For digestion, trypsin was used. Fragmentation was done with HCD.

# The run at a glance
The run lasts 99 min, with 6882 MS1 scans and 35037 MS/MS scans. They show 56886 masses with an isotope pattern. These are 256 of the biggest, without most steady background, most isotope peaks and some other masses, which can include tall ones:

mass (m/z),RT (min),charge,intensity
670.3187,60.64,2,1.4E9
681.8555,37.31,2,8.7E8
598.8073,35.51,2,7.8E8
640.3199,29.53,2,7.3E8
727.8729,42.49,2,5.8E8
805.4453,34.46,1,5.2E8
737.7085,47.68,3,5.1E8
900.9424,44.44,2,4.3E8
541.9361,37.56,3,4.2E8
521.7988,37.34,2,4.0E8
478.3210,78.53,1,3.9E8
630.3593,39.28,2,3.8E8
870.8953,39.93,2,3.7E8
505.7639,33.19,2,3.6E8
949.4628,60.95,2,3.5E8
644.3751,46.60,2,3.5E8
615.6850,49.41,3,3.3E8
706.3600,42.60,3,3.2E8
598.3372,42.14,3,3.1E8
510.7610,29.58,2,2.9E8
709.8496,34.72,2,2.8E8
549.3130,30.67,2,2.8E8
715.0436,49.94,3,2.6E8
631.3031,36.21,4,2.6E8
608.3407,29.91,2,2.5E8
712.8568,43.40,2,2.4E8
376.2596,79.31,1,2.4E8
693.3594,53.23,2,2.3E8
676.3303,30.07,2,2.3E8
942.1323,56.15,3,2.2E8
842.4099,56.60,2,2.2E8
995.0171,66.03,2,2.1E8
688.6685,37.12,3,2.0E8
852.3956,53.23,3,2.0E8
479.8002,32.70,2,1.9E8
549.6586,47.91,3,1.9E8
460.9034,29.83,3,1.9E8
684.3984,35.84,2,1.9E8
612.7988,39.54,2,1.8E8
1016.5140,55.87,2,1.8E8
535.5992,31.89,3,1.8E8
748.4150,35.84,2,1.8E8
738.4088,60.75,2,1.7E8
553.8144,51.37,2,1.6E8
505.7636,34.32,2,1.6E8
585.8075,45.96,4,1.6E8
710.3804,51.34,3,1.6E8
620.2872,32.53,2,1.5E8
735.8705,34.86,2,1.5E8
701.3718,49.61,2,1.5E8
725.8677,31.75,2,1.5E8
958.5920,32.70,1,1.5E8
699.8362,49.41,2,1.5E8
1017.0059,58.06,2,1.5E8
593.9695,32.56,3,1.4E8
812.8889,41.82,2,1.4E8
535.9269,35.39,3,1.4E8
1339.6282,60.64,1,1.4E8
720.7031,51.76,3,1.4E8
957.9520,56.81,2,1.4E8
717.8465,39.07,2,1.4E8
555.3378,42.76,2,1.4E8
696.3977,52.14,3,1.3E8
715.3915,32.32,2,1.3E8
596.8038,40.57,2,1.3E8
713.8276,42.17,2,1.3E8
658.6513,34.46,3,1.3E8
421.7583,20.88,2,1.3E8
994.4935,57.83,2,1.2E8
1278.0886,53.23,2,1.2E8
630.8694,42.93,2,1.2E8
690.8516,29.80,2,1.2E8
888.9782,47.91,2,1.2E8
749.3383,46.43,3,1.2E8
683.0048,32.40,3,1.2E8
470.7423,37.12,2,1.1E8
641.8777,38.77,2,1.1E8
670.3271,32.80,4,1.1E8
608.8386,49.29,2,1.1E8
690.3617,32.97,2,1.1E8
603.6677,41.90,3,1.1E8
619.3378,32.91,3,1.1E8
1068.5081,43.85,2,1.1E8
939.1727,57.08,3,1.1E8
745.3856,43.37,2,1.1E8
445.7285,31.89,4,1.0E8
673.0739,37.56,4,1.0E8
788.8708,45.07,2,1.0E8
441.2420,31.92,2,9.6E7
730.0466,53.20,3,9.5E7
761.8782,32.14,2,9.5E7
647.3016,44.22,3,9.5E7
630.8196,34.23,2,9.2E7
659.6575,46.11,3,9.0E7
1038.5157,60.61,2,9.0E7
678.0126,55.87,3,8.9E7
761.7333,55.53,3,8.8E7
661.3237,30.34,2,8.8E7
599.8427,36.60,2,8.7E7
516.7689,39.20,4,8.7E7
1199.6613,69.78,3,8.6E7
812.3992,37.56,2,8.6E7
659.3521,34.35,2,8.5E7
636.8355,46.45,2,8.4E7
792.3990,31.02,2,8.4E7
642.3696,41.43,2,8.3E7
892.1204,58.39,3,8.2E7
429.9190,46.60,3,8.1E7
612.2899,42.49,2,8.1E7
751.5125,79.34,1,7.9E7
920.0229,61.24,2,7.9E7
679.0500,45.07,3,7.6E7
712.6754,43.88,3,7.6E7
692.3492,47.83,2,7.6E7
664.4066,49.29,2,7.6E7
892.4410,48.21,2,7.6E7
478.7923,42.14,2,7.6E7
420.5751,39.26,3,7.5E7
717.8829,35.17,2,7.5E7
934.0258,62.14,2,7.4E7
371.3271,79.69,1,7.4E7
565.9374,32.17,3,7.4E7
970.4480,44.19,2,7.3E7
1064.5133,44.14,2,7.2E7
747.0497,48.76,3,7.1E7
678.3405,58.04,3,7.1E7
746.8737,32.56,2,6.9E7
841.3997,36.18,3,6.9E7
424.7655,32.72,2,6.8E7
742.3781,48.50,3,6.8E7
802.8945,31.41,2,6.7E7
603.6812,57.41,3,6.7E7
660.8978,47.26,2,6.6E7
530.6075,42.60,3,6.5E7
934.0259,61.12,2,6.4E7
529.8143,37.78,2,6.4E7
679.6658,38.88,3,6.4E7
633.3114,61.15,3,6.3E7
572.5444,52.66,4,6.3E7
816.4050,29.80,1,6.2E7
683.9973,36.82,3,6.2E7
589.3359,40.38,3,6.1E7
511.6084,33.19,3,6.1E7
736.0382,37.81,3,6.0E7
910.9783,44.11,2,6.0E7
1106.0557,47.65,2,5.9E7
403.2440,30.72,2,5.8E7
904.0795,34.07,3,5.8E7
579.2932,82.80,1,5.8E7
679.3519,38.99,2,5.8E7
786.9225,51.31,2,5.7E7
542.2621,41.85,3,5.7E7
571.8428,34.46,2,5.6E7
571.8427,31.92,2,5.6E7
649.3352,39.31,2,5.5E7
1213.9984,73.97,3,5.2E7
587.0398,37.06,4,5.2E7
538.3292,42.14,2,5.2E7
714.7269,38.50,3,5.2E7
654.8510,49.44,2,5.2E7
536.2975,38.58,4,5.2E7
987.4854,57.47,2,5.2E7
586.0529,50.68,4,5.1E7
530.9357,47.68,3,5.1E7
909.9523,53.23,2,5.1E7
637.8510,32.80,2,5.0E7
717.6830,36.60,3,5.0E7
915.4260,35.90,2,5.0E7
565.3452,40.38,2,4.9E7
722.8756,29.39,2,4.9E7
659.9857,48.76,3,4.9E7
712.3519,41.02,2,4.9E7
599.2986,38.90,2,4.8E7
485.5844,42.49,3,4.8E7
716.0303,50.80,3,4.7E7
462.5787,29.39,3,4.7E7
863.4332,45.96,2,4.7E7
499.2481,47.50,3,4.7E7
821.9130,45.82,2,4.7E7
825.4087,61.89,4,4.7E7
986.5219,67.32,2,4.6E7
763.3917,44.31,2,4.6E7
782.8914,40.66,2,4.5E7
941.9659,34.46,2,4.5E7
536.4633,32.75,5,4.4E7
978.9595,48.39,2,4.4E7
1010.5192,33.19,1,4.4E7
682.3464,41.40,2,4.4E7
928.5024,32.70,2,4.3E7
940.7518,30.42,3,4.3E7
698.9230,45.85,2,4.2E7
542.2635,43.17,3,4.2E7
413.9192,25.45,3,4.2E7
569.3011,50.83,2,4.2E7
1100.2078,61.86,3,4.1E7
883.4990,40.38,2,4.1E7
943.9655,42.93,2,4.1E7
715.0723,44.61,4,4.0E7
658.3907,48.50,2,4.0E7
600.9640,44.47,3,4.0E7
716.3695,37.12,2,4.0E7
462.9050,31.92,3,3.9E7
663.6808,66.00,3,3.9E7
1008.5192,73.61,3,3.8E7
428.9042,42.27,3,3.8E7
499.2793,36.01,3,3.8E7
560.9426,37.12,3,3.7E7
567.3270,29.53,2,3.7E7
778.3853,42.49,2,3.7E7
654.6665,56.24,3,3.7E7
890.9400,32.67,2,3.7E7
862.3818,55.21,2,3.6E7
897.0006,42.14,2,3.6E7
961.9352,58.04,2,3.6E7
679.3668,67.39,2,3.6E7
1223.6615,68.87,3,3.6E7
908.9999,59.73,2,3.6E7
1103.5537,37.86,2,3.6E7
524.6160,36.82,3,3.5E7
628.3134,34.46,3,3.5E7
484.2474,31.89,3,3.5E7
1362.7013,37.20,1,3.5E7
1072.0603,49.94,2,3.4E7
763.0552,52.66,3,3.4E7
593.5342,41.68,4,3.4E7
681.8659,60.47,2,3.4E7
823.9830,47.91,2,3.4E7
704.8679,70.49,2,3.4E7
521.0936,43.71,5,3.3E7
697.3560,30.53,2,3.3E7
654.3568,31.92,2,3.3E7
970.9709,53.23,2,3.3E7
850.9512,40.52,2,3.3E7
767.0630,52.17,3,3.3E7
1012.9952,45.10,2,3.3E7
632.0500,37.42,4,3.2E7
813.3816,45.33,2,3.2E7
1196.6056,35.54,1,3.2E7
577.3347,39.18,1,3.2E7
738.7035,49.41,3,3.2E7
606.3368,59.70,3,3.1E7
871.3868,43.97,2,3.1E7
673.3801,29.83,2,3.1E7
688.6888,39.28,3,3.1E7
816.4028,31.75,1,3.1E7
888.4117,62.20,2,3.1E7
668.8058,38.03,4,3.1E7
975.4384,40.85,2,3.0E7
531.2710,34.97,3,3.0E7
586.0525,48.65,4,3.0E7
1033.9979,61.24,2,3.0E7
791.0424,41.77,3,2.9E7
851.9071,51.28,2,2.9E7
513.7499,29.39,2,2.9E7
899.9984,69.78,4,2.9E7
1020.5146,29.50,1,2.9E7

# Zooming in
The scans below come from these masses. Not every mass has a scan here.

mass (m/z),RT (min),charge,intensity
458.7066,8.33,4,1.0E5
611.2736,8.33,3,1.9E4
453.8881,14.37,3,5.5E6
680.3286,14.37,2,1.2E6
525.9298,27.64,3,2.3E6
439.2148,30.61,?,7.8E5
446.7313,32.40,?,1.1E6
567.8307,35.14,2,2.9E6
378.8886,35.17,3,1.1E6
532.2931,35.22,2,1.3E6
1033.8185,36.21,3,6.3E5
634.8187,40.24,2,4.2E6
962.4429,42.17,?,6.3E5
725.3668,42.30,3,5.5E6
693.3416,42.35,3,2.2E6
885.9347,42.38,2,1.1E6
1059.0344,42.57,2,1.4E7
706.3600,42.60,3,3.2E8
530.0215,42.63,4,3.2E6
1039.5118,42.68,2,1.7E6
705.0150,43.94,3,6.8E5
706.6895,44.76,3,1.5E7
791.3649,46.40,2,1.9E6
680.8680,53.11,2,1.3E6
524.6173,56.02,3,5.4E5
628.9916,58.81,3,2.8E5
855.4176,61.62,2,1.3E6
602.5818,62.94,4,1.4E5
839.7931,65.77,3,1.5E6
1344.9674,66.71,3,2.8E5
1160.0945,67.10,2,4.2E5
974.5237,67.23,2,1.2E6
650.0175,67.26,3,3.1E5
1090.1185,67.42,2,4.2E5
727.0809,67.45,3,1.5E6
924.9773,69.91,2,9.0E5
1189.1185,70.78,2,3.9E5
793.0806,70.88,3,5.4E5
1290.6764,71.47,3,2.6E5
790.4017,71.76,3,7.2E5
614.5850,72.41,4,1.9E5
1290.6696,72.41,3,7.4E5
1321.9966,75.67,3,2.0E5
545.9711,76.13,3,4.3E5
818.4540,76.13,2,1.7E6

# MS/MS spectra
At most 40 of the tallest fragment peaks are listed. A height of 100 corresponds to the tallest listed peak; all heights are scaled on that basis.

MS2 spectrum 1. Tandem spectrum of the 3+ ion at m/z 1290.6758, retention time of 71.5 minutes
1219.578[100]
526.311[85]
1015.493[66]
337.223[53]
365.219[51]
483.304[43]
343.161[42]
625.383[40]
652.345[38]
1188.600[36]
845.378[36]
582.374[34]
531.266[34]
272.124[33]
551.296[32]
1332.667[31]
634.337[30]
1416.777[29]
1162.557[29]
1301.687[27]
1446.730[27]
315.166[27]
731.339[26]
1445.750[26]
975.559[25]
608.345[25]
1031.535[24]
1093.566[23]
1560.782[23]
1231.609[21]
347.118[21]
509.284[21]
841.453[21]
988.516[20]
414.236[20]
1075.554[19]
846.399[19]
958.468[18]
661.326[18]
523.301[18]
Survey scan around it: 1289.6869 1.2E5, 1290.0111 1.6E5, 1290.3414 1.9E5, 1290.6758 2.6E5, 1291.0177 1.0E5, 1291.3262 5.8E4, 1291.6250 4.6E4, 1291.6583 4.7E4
Rank 1: LSPGDVFVIPASHPVAVKASSN(+0.98)LHLLGFGINAENNQR, medium, 80% or LSPGDVFVIPASHPVAVKASSNLHLLGFGINAENNQR via the M+1 peak, very low, 10%
Ion assignments for the first candidate: 272.124 = internal GDV, 531.266 = y4, 731.339 = y6, 845.378 = y7, 958.468 = y8, 1015.493 = y9, 1162.557 = y10, 1219.578 = y11, 1332.667 = y12, 1445.750 = y13

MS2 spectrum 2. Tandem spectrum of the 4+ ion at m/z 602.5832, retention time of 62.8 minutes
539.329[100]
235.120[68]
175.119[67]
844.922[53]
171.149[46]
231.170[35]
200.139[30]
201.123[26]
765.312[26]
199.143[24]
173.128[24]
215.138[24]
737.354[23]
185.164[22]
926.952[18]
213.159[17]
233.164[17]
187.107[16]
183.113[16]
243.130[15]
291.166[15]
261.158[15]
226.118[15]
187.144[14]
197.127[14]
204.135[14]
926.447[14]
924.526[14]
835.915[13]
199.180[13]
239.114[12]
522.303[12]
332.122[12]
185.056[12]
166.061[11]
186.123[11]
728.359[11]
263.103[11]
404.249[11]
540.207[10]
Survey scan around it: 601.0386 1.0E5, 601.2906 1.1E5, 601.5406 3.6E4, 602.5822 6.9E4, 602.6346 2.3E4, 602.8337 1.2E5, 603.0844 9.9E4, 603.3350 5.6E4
Rank 1: SKPHTIFLPQHTDADYILVVL, low, 60%
Ion assignments: 213.159 = y2-H2O, 231.170 = y2, 835.915 = b15-H2O²⁺, 844.922 = b15²⁺, 924.526 = b8, 926.447 = b16²⁺, 926.952 = b16²⁺ M+1

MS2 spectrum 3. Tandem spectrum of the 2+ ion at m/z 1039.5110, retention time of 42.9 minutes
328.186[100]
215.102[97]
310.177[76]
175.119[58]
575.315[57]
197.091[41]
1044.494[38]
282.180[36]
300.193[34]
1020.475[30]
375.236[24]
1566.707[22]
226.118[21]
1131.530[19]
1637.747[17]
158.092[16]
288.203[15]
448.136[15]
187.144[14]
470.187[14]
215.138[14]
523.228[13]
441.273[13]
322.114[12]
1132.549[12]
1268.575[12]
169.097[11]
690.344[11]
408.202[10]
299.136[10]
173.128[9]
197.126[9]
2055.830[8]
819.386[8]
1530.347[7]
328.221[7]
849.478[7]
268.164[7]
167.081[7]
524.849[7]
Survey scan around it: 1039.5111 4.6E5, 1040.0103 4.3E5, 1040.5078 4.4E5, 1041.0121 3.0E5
Rank 1: (+42.01)-ATLIAPSNHSPQEDAESLR, high, 99%
Ion assignments: 158.092 = y1-NH3, 169.097 = internal AP, 175.119 = y1, 187.144 = internal TL-CO, 197.091 = b2-H2O, 215.102 = b2, 215.138 = internal TL, 226.118 = internal PQ, 282.180 = internal IAP, 288.203 = y2, 299.136 = internal PSN, 300.193 = a3, 310.177 = b3-H2O, 328.186 = b3, 328.221 = internal TLI, 375.236 = y3, 441.273 = b4, 470.187 = internal PQED, 523.228 = internal PSNHS, 575.315 = y5, 690.344 = y6, 819.386 = y7, 1044.494 = y9, 1131.530 = y10, 1268.575 = y11, 1566.707 = y14, 1637.747 = y15

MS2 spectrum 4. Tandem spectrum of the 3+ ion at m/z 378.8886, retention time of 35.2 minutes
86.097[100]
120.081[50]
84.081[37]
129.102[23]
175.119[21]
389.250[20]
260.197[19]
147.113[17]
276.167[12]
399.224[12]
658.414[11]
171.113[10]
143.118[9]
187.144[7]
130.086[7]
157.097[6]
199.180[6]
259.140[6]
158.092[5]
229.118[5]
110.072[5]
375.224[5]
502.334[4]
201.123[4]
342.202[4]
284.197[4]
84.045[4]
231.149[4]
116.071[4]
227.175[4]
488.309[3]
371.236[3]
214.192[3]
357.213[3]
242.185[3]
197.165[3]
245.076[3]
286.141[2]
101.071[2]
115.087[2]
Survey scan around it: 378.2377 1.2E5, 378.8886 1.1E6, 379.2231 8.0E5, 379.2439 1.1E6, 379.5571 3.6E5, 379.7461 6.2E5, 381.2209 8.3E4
Rank 1: KLDEFLLTR, high, 99%
Ion assignments: 84.045 = immonium E-H2O, 84.081 = immonium K-NH3, 86.097 = immonium L/I, 120.081 = immonium F, 158.092 = y1-NH3, 175.119 = y1, 199.180 = internal LL-CO, 201.123 = internal LD-CO, 214.192 = a2, 227.175 = internal LL, 229.118 = internal LD, 242.185 = b2, 245.076 = internal DE, 259.140 = y2-NH3, 276.167 = y2, 357.213 = b3, 371.236 = y3-H2O, 389.250 = y3, 502.334 = y4

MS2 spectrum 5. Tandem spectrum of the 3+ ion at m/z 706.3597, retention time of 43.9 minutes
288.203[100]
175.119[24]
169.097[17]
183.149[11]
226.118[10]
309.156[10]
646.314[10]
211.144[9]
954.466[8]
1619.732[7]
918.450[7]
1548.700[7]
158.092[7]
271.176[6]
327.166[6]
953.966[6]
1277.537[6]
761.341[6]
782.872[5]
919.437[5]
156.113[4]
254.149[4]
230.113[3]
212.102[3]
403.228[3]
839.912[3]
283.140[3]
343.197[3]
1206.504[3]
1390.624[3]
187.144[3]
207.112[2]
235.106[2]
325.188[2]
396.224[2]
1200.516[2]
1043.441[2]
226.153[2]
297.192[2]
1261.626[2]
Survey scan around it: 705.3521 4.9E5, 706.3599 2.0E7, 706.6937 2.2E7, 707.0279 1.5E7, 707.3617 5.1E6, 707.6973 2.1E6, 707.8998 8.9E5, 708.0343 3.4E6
Rank 1: LPAGTIAYLANRDDNEDLR, fairly high, 90%
Ion assignments: 158.092 = y1-NH3, 169.097 = internal PA, 175.119 = y1, 183.149 = a2, 207.112 = internal AY-CO, 211.144 = b2, 212.102 = internal AGT-H2O, 226.118 = internal PAG, 230.113 = internal AGT, 235.106 = internal AY, 271.176 = y2-NH3, 288.203 = y2, 327.166 = internal PAGT, 343.197 = internal AGTI, 403.228 = y3, 646.314 = y5, 761.341 = y6, 782.872 = y13²⁺, 918.450 = y16²⁺, 953.966 = y17²⁺, 954.466 = y17²⁺ M+1, 1200.516 = y10-NH3

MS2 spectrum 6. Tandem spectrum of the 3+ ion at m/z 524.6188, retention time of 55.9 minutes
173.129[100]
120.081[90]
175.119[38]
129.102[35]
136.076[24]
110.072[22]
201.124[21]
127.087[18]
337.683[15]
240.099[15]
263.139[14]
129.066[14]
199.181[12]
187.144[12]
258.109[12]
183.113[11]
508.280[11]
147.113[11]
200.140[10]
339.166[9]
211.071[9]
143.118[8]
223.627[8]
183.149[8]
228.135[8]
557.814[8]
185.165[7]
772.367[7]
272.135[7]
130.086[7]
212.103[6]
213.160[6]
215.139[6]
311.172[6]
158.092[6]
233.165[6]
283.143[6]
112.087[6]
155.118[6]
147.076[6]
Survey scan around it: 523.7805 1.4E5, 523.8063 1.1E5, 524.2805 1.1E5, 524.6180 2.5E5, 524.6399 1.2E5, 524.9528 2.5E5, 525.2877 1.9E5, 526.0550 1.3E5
Rank 1: SLEQVLIDIDRDR, high, 99%
Ion assignments: 112.087 = immonium R-NH3, 158.092 = y1-NH3, 173.129 = a2, 175.119 = y1, 183.113 = b2-H2O, 201.124 = b2, 223.627 = y3²⁺, 272.135 = y2-H2O, 337.683 = y5²⁺, 508.280 = y8²⁺, 557.814 = y9²⁺

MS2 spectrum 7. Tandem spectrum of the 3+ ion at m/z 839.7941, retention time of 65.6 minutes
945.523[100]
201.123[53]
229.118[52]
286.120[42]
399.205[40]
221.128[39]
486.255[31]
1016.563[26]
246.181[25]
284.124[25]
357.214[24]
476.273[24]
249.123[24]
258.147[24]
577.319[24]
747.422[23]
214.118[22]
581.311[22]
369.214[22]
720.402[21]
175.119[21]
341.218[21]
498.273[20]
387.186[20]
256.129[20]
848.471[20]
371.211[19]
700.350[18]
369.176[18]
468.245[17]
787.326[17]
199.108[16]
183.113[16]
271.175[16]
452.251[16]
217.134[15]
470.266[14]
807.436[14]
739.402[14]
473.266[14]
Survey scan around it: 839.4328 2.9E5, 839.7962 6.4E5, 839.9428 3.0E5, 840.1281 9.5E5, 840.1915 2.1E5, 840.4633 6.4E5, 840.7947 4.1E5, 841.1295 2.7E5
Rank 1: VETGVVK(+43.01)PGMLVTFAPTGLTTEVK, low, 40%
Ion assignments: 199.108 = internal PT, 201.123 = a2, 221.128 = internal TF-CO, 229.118 = b2, 246.181 = y2, 249.123 = internal TF, 256.129 = internal PTG, 258.147 = internal TGV, 271.175 = internal VK(+43.01), 286.120 = internal PGM, 357.214 = y3-H2O, 369.176 = b4-H2O, 369.214 = internal PTGL, 387.186 = b4, 399.205 = internal PGML, 468.245 = b5-H2O, 473.266 = y9²⁺, 476.273 = y4, 486.255 = b5, 498.273 = internal PGMLV, 577.319 = y5, 739.402 = b7-NH3, 747.422 = y7, 848.471 = y8, 945.523 = y9, 1016.563 = y10

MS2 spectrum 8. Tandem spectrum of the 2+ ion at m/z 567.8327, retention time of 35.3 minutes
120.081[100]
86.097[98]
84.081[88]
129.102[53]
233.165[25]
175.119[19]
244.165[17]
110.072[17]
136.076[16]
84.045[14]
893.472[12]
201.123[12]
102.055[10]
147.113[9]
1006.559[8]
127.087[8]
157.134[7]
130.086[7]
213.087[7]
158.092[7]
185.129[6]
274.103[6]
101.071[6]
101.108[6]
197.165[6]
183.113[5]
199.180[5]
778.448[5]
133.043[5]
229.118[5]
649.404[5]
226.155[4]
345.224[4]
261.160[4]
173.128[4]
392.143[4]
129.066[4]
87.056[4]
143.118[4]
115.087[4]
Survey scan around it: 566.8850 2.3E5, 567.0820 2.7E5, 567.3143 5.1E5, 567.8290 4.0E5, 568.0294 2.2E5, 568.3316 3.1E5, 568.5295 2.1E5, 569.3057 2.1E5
Rank 1: KLDEFLLTR, fairly high, 90%
Ion assignments: 84.045 = immonium E-H2O, 84.081 = immonium K-NH3, 86.097 = immonium L/I, 101.108 = a1, 102.055 = immonium E, 120.081 = immonium F, 158.092 = y1-NH3, 175.119 = y1, 201.123 = internal LD-CO, 229.118 = internal LD, 233.165 = internal FL-CO, 261.160 = internal FL, 392.143 = internal DEF, 649.404 = y5, 778.448 = y6, 893.472 = y7, 1006.559 = y8

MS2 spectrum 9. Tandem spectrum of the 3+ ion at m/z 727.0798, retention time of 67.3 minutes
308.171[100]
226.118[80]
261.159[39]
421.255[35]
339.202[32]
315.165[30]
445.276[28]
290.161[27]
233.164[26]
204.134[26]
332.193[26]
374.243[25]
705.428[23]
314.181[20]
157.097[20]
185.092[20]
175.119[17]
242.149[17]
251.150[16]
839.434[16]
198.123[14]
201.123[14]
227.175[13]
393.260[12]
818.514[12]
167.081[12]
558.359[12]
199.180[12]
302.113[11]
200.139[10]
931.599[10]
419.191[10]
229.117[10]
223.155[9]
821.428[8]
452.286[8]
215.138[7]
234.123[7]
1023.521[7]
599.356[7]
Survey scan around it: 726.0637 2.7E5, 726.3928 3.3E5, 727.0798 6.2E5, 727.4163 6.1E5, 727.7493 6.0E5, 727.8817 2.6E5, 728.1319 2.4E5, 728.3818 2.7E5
Rank 1: GLHLPSFSPSPQLIFIIQGK, high, 99%
Ion assignments: 157.097 = internal PS-CO, 167.081 = internal PS-H2O, 185.092 = internal PS, 198.123 = internal PQ-CO, 199.180 = internal LI-CO, 204.134 = y2, 223.155 = internal LH-CO, 226.118 = internal PQ, 227.175 = internal LI, 233.164 = internal IF-CO, 242.149 = internal QL, 251.150 = internal LH, 261.159 = internal IF, 290.161 = b3-H2O, 308.171 = b3, 314.181 = y3-H2O, 315.165 = y3-NH3, 332.193 = y3, 339.202 = internal PQL, 374.243 = internal LIF, 393.260 = a4, 419.191 = internal PSFS, 421.255 = b4, 445.276 = y4, 452.286 = internal PQLI, 558.359 = y5, 599.356 = internal PQLIF, 705.428 = y6, 818.514 = y7, 821.428 = b8-H2O, 839.434 = b8, 931.599 = y8, 1023.521 = b10

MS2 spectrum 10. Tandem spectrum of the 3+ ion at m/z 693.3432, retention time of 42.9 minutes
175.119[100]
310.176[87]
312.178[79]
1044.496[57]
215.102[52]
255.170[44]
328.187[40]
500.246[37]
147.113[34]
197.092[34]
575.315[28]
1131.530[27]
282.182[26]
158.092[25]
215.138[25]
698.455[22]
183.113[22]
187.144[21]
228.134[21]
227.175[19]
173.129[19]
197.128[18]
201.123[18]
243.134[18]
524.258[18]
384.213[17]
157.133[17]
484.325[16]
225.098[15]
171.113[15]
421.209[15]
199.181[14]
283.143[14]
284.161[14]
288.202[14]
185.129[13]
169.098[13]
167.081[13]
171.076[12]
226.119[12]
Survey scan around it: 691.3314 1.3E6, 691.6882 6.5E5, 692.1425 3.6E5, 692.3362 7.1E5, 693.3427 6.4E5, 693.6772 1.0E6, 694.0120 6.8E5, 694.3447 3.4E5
Same neutral mass as scan 3, at another charge and at about the same time. Recurring here: that scan's b2, b3, y1, y2, y5, y9 and y10.
Rank 1: (+42.01)-ATLIAPSNHSPQEDAESLR, fairly high, 90%
Ion assignments: 157.133 = internal IA-CO, 158.092 = y1-NH3, 169.098 = internal AP, 173.129 = internal SL-CO, 175.119 = y1, 183.113 = internal SL-H2O, 185.129 = internal IA, 187.144 = internal TL-CO, 197.092 = b2-H2O, 197.128 = internal TL-H2O, 199.181 = internal LI-CO, 201.123 = internal SL, 215.102 = b2, 215.138 = internal TL, 225.098 = internal HS, 226.119 = internal PQ, 227.175 = internal LI, 282.182 = internal IAP, 288.202 = y2, 310.176 = b3-H2O, 328.187 = b3, 575.315 = y5, 1044.496 = y9, 1131.530 = y10

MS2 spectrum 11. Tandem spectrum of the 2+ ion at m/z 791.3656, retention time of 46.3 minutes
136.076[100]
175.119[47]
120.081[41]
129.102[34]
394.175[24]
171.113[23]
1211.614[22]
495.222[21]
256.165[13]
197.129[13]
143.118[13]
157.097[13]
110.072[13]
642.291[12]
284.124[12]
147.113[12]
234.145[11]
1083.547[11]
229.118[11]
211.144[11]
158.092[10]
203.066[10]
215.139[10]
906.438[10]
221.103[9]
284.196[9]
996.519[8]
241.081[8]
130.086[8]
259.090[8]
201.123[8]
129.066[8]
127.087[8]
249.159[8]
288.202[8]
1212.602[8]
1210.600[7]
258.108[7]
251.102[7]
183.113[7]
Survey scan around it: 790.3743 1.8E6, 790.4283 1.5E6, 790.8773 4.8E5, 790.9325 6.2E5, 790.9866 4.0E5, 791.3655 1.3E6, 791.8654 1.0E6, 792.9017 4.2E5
Rank 1: LGIYSDAGYFTC(+57.02)SK, high, 99%
Ion assignments: 120.081 = immonium F, 129.066 = internal AG, 129.102 = y1-H2O, 130.086 = y1-NH3, 136.076 = immonium Y, 143.118 = a2, 147.113 = y1, 171.113 = b2, 203.066 = internal SD, 234.145 = y2, 251.102 = internal YS, 284.196 = b3, 394.175 = y3, 495.222 = y4, 642.291 = y5

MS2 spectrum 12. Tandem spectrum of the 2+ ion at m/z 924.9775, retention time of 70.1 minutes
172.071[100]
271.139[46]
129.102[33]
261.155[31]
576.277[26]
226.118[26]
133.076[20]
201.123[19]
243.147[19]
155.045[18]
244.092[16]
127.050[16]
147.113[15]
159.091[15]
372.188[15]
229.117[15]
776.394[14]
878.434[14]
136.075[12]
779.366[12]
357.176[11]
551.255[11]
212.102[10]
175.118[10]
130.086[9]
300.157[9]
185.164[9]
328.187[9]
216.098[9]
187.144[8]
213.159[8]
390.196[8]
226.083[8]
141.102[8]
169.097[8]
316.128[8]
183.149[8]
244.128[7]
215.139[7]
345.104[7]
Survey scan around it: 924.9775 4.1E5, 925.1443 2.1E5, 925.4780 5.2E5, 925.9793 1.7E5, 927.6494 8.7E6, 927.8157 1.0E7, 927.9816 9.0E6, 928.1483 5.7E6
Rank 1: GNVVTFNELVSIWENK, fairly high, 90%
Ion assignments: 129.102 = y1-H2O, 130.086 = y1-NH3, 147.113 = y1, 155.045 = b2-NH3, 159.091 = immonium W, 172.071 = b2, 185.164 = internal LV-CO, 201.123 = internal VT, 213.159 = internal LV, 216.098 = internal NE-CO, 226.083 = internal NE-H2O, 243.147 = a3, 244.092 = internal NE, 244.128 = y2-NH3, 261.155 = y2, 271.139 = b3, 316.128 = internal WE, 357.176 = internal NEL, 372.188 = y3-H2O, 390.196 = y3, 576.277 = y4, 776.394 = y6

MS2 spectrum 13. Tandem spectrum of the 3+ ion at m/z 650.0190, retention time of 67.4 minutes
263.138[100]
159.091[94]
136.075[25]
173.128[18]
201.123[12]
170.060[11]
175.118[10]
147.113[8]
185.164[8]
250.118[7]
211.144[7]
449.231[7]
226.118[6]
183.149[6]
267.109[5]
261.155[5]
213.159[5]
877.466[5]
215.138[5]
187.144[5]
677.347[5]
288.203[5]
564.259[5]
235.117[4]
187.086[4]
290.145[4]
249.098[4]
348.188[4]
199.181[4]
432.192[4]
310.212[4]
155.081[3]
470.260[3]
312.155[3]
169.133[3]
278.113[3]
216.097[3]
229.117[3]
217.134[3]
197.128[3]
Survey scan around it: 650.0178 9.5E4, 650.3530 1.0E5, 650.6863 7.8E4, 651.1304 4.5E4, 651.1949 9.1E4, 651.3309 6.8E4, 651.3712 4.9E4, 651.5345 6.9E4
Rank 1: NYGNTPLVIVSLLDTSNK, fairly high, 90%
Ion assignments: 136.075 = immonium Y, 147.113 = y1, 250.118 = a2, 261.155 = y2, 278.113 = b2, 348.188 = y3, 449.231 = y4, 564.259 = y5, 677.347 = y6, 877.466 = y8

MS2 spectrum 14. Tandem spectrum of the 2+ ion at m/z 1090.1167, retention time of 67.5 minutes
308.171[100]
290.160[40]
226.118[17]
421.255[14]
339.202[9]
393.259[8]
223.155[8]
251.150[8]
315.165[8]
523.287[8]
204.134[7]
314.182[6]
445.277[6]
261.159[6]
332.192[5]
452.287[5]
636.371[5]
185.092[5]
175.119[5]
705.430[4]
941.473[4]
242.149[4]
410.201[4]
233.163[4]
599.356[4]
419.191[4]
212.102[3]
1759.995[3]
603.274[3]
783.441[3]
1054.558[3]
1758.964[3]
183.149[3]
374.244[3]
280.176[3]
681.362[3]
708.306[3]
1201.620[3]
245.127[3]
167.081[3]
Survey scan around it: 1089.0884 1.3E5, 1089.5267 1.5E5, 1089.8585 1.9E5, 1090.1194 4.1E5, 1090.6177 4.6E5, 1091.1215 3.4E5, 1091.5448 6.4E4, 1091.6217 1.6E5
The same neutral mass as scan 9, at another charge and at about the same time. Shared peaks include scan 9's b3, b4, y2, y3, y4 and y6.
Rank 1: GLHLPSFSPSPQLIFIIQGK, fairly high, 90%
Ion assignments: 167.081 = internal PS-H2O, 185.092 = internal PS, 204.134 = y2, 223.155 = internal LH-CO, 226.118 = internal PQ, 233.163 = internal IF-CO, 242.149 = internal QL, 251.150 = internal LH, 261.159 = internal IF, 280.176 = a3, 290.160 = b3-H2O, 308.171 = b3, 314.182 = y3-H2O, 315.165 = y3-NH3, 332.192 = y3, 339.202 = internal PQL, 374.244 = internal LIF, 393.259 = a4, 410.201 = internal PSPQ, 419.191 = internal PSFS, 421.255 = b4, 445.277 = y4, 452.287 = internal PQLI, 523.287 = internal PSPQL, 599.356 = internal PQLIF, 603.274 = internal PSFSPS, 636.371 = internal PSPQLI, 681.362 = b13²⁺, 705.430 = y6, 1758.964 = y16

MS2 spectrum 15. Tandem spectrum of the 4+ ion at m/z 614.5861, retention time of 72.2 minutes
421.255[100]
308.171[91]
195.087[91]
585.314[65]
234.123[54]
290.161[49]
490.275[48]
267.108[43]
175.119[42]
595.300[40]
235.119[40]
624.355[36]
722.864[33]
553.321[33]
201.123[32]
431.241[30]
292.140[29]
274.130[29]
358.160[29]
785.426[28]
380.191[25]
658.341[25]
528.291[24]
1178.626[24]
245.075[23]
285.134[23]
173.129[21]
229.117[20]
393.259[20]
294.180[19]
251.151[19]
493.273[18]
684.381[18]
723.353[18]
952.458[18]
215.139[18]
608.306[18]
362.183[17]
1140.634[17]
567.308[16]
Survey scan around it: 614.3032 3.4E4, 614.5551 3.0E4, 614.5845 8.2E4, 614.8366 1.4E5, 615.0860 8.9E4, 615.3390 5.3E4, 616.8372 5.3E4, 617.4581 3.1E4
Rank 1: HGIIC(+71.04)IEDLIHEILTVGPHFK, fairly high, 90%
Ion assignments: 173.129 = internal TV-CO, 195.087 = b2, 201.123 = internal TV, 215.139 = internal LT, 229.117 = internal DL, 235.119 = internal PH, 245.075 = internal ED, 251.151 = internal IH, 267.108 = internal HE, 285.134 = internal HF, 290.161 = b3-H2O, 292.140 = internal GPH, 294.180 = y2, 308.171 = b3, 358.160 = internal IED, 362.183 = internal IHE-H2O, 380.191 = internal IHE, 393.259 = a4, 421.255 = b4, 431.241 = y3, 493.273 = internal LIHE, 528.291 = y4, 567.308 = a5, 585.314 = y5, 595.300 = b5, 658.341 = b11²⁺, 684.381 = y6, 722.864 = b12²⁺, 785.426 = y7, 952.458 = b8, 1140.634 = y10, 1178.626 = b10

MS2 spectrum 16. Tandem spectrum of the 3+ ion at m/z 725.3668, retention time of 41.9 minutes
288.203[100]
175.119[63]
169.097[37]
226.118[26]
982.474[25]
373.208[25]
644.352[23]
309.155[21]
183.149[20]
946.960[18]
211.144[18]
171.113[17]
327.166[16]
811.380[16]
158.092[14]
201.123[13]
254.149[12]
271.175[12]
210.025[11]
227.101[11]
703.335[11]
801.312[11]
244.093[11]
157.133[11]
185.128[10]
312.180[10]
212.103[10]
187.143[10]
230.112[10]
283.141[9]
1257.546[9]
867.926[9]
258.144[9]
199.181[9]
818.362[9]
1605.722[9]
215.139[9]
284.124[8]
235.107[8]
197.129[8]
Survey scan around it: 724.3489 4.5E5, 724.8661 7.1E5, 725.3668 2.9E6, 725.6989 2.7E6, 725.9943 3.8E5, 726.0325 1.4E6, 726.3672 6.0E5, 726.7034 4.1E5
Rank 1: LPAGTIAYLANRDDNE(+57.02)DLR, very low, 20% or LPAGTIAYLANRDDNED(+57.02)LR, very low, 15%
Ion assignments for the first candidate: 157.133 = internal IA-CO, 158.092 = y1-NH3, 169.097 = internal PA, 175.119 = y1, 183.149 = a2, 185.128 = internal IA, 187.143 = internal TI-CO, 197.129 = internal TI-H2O, 211.144 = b2, 212.103 = internal AGT-H2O, 215.139 = internal TI, 226.118 = internal PAG, 230.112 = internal AGT, 235.107 = internal AY, 271.175 = y2-NH3, 288.203 = y2, 327.166 = internal PAGT, 703.335 = y5, 811.380 = y13²⁺, 818.362 = y6, 867.926 = y14²⁺, 946.960 = y16²⁺, 982.474 = y17²⁺, 1257.546 = y10-NH3

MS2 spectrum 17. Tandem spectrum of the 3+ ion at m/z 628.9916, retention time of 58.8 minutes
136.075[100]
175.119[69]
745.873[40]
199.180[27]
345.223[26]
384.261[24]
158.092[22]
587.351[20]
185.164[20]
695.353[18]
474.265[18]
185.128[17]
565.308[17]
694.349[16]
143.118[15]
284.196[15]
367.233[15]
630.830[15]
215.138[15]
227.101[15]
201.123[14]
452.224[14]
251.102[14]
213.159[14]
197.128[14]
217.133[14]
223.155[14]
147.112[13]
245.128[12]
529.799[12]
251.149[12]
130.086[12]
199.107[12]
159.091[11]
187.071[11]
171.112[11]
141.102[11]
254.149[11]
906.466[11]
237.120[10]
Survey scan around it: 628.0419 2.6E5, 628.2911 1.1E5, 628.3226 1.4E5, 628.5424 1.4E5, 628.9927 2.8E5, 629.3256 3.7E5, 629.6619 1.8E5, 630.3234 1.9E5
Rank 1: (-17.03)-QGLITESDRDSIIEGLR, high, 99%
Ion assignments: 158.092 = y1-NH3, 175.119 = y1, 254.149 = a3, 284.196 = internal GLI, 345.223 = y3, 474.265 = y4, 529.799 = y9²⁺, 587.351 = y5, 630.830 = y11²⁺, 695.353 = y12²⁺, 745.873 = y13²⁺

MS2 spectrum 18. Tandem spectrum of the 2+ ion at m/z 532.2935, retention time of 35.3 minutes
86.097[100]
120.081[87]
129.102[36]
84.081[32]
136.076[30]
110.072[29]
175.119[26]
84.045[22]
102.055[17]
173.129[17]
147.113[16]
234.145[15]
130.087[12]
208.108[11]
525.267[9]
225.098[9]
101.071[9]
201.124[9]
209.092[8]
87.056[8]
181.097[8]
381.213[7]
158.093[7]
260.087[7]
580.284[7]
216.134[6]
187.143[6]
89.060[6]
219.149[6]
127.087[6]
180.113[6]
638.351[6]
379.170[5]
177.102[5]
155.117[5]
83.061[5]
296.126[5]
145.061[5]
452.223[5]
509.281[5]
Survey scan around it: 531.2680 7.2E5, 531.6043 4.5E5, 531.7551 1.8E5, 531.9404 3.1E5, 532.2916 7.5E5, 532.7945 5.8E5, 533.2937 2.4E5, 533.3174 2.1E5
Rank 1: QPSLLSGFSK, low, 50% or QPSILSGFSK, low, 50%
Ion assignments for the first candidate: 84.045 = immonium Q-NH3, 84.081 = immonium K-NH3, 86.097 = immonium L/I, 101.071 = a1, 120.081 = immonium F, 129.102 = y1-H2O, 130.087 = y1-NH3, 145.061 = internal SG, 147.113 = y1, 173.129 = internal SL-CO, 201.124 = internal SL, 208.108 = b2-H2O, 209.092 = b2-NH3, 216.134 = y2-H2O, 234.145 = y2, 296.126 = b3-NH3, 381.213 = y3, 525.267 = y5, 638.351 = y6

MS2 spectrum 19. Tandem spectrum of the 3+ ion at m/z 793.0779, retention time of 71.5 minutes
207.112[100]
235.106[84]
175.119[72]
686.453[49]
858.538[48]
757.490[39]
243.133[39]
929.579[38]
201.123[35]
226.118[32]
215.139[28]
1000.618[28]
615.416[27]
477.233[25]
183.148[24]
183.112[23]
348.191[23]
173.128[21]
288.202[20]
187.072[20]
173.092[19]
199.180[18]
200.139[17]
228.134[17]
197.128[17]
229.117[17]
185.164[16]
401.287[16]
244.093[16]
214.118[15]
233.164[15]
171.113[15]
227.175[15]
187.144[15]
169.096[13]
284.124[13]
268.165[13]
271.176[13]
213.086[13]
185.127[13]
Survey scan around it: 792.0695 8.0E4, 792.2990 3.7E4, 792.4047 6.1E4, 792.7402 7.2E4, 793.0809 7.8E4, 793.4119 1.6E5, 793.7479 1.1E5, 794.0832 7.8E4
Rank 1: SFIEVNEEGTEAAAATAATILLR, high, 99%
Ion assignments: 173.092 = internal AT, 175.119 = y1, 187.072 = internal EG, 187.144 = internal TI-CO, 197.128 = internal TI-H2O, 199.180 = internal IL-CO, 201.123 = internal EV-CO, 207.112 = a2, 214.118 = internal VN, 215.139 = internal TI, 227.175 = internal IL, 229.117 = internal EV, 235.106 = b2, 243.133 = internal IE, 244.093 = internal NE, 271.176 = y2-NH3, 288.202 = y2, 348.191 = b3, 401.287 = y3, 477.233 = b4, 615.416 = y5, 686.453 = y6, 757.490 = y7, 858.538 = y8, 929.579 = y9, 1000.618 = y10

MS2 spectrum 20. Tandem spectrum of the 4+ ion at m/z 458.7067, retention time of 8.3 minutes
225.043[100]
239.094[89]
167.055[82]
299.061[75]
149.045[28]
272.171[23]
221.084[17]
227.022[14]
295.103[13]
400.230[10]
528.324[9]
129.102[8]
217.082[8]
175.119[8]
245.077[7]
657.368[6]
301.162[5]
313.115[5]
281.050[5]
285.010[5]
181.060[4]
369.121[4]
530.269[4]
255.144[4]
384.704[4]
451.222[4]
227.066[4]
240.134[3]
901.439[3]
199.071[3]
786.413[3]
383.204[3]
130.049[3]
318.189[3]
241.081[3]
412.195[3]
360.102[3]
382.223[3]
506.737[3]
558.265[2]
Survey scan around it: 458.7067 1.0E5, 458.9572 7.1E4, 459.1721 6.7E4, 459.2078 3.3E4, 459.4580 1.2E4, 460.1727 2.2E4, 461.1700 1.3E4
Rank 1: GSRQEEDEDEEKQPR, high, 99%
Ion assignments: 175.119 = y1, 255.144 = y2-NH3, 272.171 = y2, 301.162 = b3, 382.223 = y3-H2O, 383.204 = y3-NH3, 384.704 = y6-H2O²⁺, 400.230 = y3, 412.195 = b4-NH3, 451.222 = y7²⁺, 506.737 = y8-H2O²⁺, 528.324 = y4, 530.269 = a5, 558.265 = b5, 657.368 = y5, 786.413 = y6, 901.439 = y7

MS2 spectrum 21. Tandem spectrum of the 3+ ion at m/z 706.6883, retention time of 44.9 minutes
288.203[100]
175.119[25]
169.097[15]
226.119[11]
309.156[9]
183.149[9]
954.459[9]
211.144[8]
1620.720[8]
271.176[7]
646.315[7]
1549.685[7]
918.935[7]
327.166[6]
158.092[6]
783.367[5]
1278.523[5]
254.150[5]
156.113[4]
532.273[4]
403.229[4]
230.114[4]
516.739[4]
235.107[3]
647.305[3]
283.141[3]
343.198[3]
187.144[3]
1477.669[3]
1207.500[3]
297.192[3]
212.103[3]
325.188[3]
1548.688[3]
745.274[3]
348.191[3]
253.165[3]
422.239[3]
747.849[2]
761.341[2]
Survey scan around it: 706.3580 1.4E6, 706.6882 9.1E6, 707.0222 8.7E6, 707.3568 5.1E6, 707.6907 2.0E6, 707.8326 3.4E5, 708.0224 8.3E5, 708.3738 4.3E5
Relative to scan 5, the neutral mass is about 0.99 Da heavier. Shared peaks include scan 5's b2, y1, y2, y3, y5 and y6. Shifted by that mass, divided by the ion's charge: scan 5's y13²⁺ to 783.367, y16²⁺ to 918.935, y17²⁺ to 954.459.
Rank 1: LPAGTIAYLAN(+0.98)RDDNEDLR, fairly high, 95%
Ion assignments: 158.092 = y1-NH3, 169.097 = internal PA, 175.119 = y1, 183.149 = a2, 211.144 = b2, 212.103 = internal AGT-H2O, 226.119 = internal PAG, 230.114 = internal AGT, 235.107 = internal AY, 271.176 = y2-NH3, 288.203 = y2, 327.166 = internal PAGT, 343.198 = internal AGTI, 348.191 = internal IAY, 403.229 = y3, 422.239 = b5-H2O, 516.739 = y8²⁺, 532.273 = y4, 646.315 = y5, 747.849 = y12²⁺, 761.341 = y6, 783.367 = y13²⁺, 918.935 = y16²⁺, 954.459 = y17²⁺, 1548.688 = y13-NH3

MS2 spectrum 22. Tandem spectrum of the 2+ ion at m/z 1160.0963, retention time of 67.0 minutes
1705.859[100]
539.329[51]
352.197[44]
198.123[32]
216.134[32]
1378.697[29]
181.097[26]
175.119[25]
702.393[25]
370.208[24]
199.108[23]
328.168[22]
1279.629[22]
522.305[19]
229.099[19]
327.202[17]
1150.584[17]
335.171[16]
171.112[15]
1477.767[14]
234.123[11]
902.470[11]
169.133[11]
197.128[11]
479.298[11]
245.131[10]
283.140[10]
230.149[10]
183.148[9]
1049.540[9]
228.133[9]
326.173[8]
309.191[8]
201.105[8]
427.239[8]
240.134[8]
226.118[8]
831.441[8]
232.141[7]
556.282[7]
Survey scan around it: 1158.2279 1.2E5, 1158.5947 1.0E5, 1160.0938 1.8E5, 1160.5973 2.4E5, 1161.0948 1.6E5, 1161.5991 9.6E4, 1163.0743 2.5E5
Rank 1: unknown

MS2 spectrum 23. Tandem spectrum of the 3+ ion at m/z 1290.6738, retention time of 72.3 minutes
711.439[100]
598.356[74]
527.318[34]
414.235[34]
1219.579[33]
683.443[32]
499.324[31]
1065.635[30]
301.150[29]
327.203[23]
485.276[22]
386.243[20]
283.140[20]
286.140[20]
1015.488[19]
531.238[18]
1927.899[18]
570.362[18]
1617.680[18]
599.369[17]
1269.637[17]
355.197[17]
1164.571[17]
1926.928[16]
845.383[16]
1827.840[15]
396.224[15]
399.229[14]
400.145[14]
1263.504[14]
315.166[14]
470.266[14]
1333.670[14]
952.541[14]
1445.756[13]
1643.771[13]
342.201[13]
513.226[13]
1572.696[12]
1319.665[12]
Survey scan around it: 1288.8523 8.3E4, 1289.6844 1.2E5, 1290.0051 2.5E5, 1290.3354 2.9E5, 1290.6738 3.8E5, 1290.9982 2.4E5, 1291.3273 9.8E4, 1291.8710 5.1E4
Rank 1: LSPGDVFVIPASHPVAVKASSN(+0.98)LHLLGFGINAENNQR, low, 45% or LSPGDVFVIPASHPVAVKASSNLHLLGFGINAENNQR via the M+1 peak, very low, 10%
Ion assignments for the first candidate: 327.203 = a4, 355.197 = b4, 845.383 = y7, 1015.488 = y9, 1219.579 = y11, 1445.756 = y13

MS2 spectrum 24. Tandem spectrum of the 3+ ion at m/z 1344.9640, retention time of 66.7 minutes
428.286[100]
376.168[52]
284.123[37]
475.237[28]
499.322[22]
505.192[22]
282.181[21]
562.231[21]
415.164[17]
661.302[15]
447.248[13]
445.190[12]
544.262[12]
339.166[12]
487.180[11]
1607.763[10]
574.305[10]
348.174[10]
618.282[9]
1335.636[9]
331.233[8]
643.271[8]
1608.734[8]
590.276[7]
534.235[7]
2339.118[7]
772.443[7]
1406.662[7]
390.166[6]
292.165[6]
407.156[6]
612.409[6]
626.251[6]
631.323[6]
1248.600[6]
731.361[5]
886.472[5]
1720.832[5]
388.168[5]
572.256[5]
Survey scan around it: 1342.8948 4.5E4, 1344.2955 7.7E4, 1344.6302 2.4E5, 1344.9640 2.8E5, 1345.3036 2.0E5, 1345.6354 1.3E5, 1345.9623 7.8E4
Rank 1: DAPMFVVGVNENEYKPEYDIISNASC(+57.02)TTNC(+57.02)LAPLAK via the M+2 peak, fairly high, 85%
Ion assignments: 282.181 = internal LAP, 284.123 = b3, 292.165 = internal YK, 331.233 = y3, 376.168 = internal PMF, 390.166 = internal PEY, 407.156 = internal NEY, 415.164 = b4, 428.286 = y4, 475.237 = internal PMFV, 487.180 = internal NENE, 499.322 = y5, 505.192 = internal PEYD, 534.235 = a5, 562.231 = b5, 574.305 = internal PMFVV, 612.409 = y6, 631.323 = internal PMFVVG, 661.302 = b6, 731.361 = internal PEYDII, 772.443 = y7, 886.472 = y8, 1248.600 = y11, 1335.636 = y12, 1406.662 = y13, 1607.763 = y15, 1720.832 = y16

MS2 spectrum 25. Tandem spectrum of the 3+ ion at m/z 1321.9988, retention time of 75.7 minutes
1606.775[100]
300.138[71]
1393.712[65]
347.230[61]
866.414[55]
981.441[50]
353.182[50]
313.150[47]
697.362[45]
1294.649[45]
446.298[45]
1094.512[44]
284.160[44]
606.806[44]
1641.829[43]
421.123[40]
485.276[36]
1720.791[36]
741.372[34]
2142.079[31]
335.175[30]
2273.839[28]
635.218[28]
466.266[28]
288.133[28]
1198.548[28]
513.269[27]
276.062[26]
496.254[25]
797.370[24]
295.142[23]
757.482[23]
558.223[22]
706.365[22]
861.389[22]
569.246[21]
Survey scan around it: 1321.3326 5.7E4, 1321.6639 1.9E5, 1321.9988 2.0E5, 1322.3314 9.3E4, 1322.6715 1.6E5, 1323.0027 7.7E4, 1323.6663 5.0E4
Rank 1: MSVPVSSIIGHSFEGLSLWTLNPNTSLLDC(+57.02)MEVLSK via the M+2 peak, fairly high, 85%
Ion assignments: 284.160 = internal SVP, 288.133 = internal WT, 295.142 = internal PNT-H2O, 300.138 = b3-H2O, 313.150 = internal PNT, 347.230 = y3, 421.123 = internal C(+57.02)ME, 446.298 = y4, 496.254 = b5-H2O, 513.269 = internal PNTSL, 866.414 = y7, 981.441 = y8, 1094.512 = y9, 1294.649 = y11, 1606.775 = y14, 1641.829 = b16

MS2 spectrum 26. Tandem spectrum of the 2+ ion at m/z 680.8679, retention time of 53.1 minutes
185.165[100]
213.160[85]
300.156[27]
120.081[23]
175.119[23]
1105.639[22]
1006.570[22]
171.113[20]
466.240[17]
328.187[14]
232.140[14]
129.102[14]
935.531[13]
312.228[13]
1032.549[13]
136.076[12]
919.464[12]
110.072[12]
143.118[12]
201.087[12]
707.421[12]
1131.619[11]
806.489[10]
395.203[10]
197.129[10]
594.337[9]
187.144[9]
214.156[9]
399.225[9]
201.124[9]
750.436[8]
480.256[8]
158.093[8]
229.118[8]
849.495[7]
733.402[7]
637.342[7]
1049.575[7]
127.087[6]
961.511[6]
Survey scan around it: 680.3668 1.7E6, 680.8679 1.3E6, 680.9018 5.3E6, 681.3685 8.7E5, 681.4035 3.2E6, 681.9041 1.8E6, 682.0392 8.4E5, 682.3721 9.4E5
Rank 1: VLDLPLNDASFR via the M+1 peak, medium, 80%
Ion assignments: 120.081 = immonium F, 158.093 = y1-NH3, 175.119 = y1, 185.165 = a2, 201.124 = internal LD-CO, 213.160 = b2, 229.118 = internal LD, 328.187 = b3, 480.256 = y4, 919.464 = y8, 1032.549 = y9

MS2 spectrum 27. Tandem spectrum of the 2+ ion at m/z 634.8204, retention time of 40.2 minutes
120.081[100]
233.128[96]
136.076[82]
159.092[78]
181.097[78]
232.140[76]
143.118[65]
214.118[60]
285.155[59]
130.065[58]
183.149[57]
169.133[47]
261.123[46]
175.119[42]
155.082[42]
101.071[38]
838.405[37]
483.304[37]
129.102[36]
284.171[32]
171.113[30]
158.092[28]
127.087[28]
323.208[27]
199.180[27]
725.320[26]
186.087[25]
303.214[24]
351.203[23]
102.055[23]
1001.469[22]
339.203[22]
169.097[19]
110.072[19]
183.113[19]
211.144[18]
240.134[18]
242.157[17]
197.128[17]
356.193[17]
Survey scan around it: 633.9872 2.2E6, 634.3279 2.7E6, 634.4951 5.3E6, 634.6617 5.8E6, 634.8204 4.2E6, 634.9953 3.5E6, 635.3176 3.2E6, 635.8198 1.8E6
Rank 1: GIPYLNTYDGR, high, 99%
Ion assignments: 136.076 = immonium Y, 143.118 = a2, 158.092 = y1-NH3, 171.113 = b2, 175.119 = y1, 232.140 = y2, 725.320 = y6, 838.405 = y7, 1001.469 = y8

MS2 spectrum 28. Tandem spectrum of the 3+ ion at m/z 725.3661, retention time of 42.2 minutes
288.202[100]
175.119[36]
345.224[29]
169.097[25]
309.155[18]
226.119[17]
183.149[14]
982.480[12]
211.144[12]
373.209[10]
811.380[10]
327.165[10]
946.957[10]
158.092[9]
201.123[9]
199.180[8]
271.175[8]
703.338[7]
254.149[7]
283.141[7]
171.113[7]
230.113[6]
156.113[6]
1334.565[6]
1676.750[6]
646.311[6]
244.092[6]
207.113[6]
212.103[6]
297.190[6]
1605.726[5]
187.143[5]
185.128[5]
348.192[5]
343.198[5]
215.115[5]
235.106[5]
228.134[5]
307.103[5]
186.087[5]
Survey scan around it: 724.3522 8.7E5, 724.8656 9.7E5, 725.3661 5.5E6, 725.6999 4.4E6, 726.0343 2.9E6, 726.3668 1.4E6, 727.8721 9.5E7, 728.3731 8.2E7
Rank 1: LPAGTIAYLANRDDNE(+57.02)DLR, very low, 10% or LPAGTIAYLANRDDNED(+57.02)LR, very low, 10% or LPAGTIAYLANRDD(+57.02)NEDLR, very low, 10% or LPAGTIAYLANRD(+57.02)DNEDLR, very low, 10%
Ion assignments for the first candidate: 158.092 = y1-NH3, 169.097 = internal PA, 175.119 = y1, 183.149 = a2, 185.128 = internal IA, 186.087 = internal AN, 207.113 = internal AY-CO, 211.144 = b2, 212.103 = internal AGT-H2O, 226.119 = internal PAG, 230.113 = internal AGT, 235.106 = internal AY, 271.175 = y2-NH3, 288.202 = y2, 327.165 = internal PAGT, 343.198 = internal AGTI, 348.192 = internal IAY, 703.338 = y5, 811.380 = y13²⁺, 946.957 = y16²⁺, 982.480 = y17²⁺

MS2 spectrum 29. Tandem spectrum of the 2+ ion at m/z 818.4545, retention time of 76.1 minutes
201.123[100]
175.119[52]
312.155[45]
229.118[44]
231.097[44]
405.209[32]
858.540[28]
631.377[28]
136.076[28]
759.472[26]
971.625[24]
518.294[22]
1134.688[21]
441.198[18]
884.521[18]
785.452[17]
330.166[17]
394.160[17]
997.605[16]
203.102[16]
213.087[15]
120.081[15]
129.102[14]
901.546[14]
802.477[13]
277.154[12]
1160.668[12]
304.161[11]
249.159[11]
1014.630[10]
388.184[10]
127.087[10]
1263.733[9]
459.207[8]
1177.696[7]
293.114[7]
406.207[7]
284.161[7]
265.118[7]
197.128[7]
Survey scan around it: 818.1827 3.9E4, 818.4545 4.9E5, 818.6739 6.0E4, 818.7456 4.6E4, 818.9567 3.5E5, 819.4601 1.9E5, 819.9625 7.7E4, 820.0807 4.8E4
Rank 1: DLTEYLVK(+43.01)ILTER, fairly high, 90%
Ion assignments: 136.076 = immonium Y, 175.119 = y1, 201.123 = a2, 203.102 = internal TE-CO, 213.087 = internal TE-H2O, 229.118 = b2, 231.097 = internal TE, 249.159 = internal YL-CO, 265.118 = internal EY-CO, 277.154 = internal YL, 293.114 = internal EY, 304.161 = y2, 312.155 = b3-H2O, 330.166 = b3, 388.184 = y3-NH3, 394.160 = internal TEY, 405.209 = y3, 441.198 = b4-H2O, 459.207 = b4, 518.294 = y4, 631.377 = y5, 785.452 = y6-NH3, 802.477 = y6, 884.521 = y7-NH3, 901.546 = y7, 997.605 = y8-NH3, 1014.630 = y8, 1160.668 = y9-NH3, 1177.696 = y9

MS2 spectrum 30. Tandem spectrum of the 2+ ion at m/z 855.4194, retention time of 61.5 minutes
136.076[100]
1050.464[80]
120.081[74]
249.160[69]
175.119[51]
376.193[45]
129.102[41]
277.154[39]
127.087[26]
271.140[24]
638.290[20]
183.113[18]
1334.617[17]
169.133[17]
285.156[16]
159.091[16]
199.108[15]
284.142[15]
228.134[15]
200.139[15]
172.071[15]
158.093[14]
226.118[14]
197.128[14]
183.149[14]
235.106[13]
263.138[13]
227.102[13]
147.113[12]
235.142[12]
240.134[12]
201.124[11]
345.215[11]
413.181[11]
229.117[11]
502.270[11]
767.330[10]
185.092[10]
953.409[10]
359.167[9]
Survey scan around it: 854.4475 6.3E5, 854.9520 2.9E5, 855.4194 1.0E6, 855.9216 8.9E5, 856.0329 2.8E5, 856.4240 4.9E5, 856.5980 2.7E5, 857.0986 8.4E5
Rank 1: IYVGNLPWEFDNSR, high, 99%
Ion assignments: 120.081 = immonium F, 136.076 = immonium Y, 158.093 = y1-NH3, 159.091 = immonium W, 172.071 = internal GN, 175.119 = y1, 200.139 = internal NL-CO, 228.134 = internal NL, 235.142 = internal YV-CO, 249.160 = a2, 263.138 = internal YV, 271.140 = internal VGN, 277.154 = b2, 285.156 = internal GNL, 359.167 = y3-NH3, 376.193 = y3, 413.181 = internal PWE, 638.290 = y5, 767.330 = y6, 953.409 = y7, 1050.464 = y8

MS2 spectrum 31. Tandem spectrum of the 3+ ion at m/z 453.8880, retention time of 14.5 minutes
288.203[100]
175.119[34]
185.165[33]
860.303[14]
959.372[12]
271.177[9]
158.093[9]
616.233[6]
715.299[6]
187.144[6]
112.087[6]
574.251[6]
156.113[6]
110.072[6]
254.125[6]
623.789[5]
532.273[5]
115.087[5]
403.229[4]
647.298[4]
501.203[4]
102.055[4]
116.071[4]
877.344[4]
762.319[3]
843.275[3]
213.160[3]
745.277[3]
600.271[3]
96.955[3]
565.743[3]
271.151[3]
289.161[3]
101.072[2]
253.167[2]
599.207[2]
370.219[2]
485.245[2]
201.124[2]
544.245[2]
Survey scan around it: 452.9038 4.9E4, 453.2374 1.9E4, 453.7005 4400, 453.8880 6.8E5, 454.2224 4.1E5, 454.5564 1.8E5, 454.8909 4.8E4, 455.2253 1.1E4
Rank 1: LVNRDDDEDLR, high, 99%
Ion assignments: 102.055 = immonium E, 112.087 = immonium R-NH3, 158.093 = y1-NH3, 175.119 = y1, 185.165 = a2, 213.160 = b2, 271.151 = internal NR, 271.177 = y2-NH3, 288.203 = y2, 370.219 = internal VNR, 403.229 = y3, 485.245 = internal VNRD, 501.203 = internal NRDD, 532.273 = y4, 565.743 = y9-NH3²⁺, 574.251 = y9²⁺, 623.789 = y10²⁺, 647.298 = y5, 762.319 = y6, 877.344 = y7

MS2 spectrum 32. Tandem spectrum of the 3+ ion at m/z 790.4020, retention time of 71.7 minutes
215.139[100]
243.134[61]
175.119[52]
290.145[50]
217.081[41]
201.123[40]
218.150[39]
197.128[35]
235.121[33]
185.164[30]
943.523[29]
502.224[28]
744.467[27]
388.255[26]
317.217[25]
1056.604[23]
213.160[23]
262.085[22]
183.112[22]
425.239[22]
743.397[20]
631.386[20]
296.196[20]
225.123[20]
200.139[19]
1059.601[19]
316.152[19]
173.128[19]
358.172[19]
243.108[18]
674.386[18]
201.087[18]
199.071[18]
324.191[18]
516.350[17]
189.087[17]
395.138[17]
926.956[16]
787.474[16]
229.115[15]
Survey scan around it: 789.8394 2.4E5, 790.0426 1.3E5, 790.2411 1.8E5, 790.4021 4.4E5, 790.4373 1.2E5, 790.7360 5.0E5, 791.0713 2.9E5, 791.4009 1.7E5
Rank 1: unknown

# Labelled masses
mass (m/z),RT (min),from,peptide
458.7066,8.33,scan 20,GSRQEEDEDEEKQPR
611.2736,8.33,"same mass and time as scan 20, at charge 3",GSRQEEDEDEEKQPR
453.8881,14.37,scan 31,LVNRDDDEDLR
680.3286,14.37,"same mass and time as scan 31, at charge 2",LVNRDDDEDLR
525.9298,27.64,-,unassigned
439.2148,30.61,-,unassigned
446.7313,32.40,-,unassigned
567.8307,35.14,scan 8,KLDEFLLTR
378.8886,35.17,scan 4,KLDEFLLTR
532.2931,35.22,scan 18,QPSLLSGFSK (I or L uncertain)
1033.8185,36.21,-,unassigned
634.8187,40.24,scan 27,GIPYLNTYDGR
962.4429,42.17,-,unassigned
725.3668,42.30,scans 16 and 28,LPAGTIAYLANRDDNE(+57.02)DLR (only a guess)
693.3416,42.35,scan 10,(+42.01)-ATLIAPSNHSPQEDAESLR
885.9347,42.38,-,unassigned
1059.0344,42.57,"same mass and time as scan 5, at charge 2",LPAGTIAYLANRDDNEDLR
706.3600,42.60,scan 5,LPAGTIAYLANRDDNEDLR
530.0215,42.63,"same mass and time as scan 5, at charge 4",LPAGTIAYLANRDDNEDLR
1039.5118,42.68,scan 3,(+42.01)-ATLIAPSNHSPQEDAESLR
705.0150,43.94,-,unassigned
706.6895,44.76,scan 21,LPAGTIAYLAN(+0.98)RDDNEDLR
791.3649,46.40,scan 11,LGIYSDAGYFTC(+57.02)SK
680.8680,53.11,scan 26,VLDLPLNDASFR via the M+1 peak (uncertain)
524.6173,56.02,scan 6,SLEQVLIDIDRDR
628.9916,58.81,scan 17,(-17.03)-QGLITESDRDSIIEGLR
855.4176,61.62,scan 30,IYVGNLPWEFDNSR
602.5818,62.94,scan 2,SKPHTIFLPQHTDADYILVVL (uncertain)
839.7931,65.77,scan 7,VETGVVK(+43.01)PGMLVTFAPTGLTTEVK (only a guess)
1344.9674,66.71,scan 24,DAPMFVVGVNENEYKPEYDIISNASC(+57.02)TTNC(+57.02)LAPLAK via the M+2 peak
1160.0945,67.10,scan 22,unassigned
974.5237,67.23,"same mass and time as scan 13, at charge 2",NYGNTPLVIVSLLDTSNK
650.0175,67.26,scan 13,NYGNTPLVIVSLLDTSNK
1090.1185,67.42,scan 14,GLHLPSFSPSPQLIFIIQGK
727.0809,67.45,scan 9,GLHLPSFSPSPQLIFIIQGK
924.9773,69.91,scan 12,GNVVTFNELVSIWENK
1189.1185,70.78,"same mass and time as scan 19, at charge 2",SFIEVNEEGTEAAAATAATILLR
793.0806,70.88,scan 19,SFIEVNEEGTEAAAATAATILLR
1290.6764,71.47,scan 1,LSPGDVFVIPASHPVAVKASSN(+0.98)LHLLGFGINAENNQR (uncertain)
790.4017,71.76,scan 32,unassigned
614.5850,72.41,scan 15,HGIIC(+71.04)IEDLIHEILTVGPHFK
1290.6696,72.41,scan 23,LSPGDVFVIPASHPVAVKASSN(+0.98)LHLLGFGINAENNQR (only a guess)
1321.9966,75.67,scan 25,MSVPVSSIIGHSFEGLSLWTLNPNTSLLDC(+57.02)MEVLSK via the M+2 peak
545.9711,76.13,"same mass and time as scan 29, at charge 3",DLTEYLVK(+43.01)ILTER
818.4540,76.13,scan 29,DLTEYLVK(+43.01)ILTER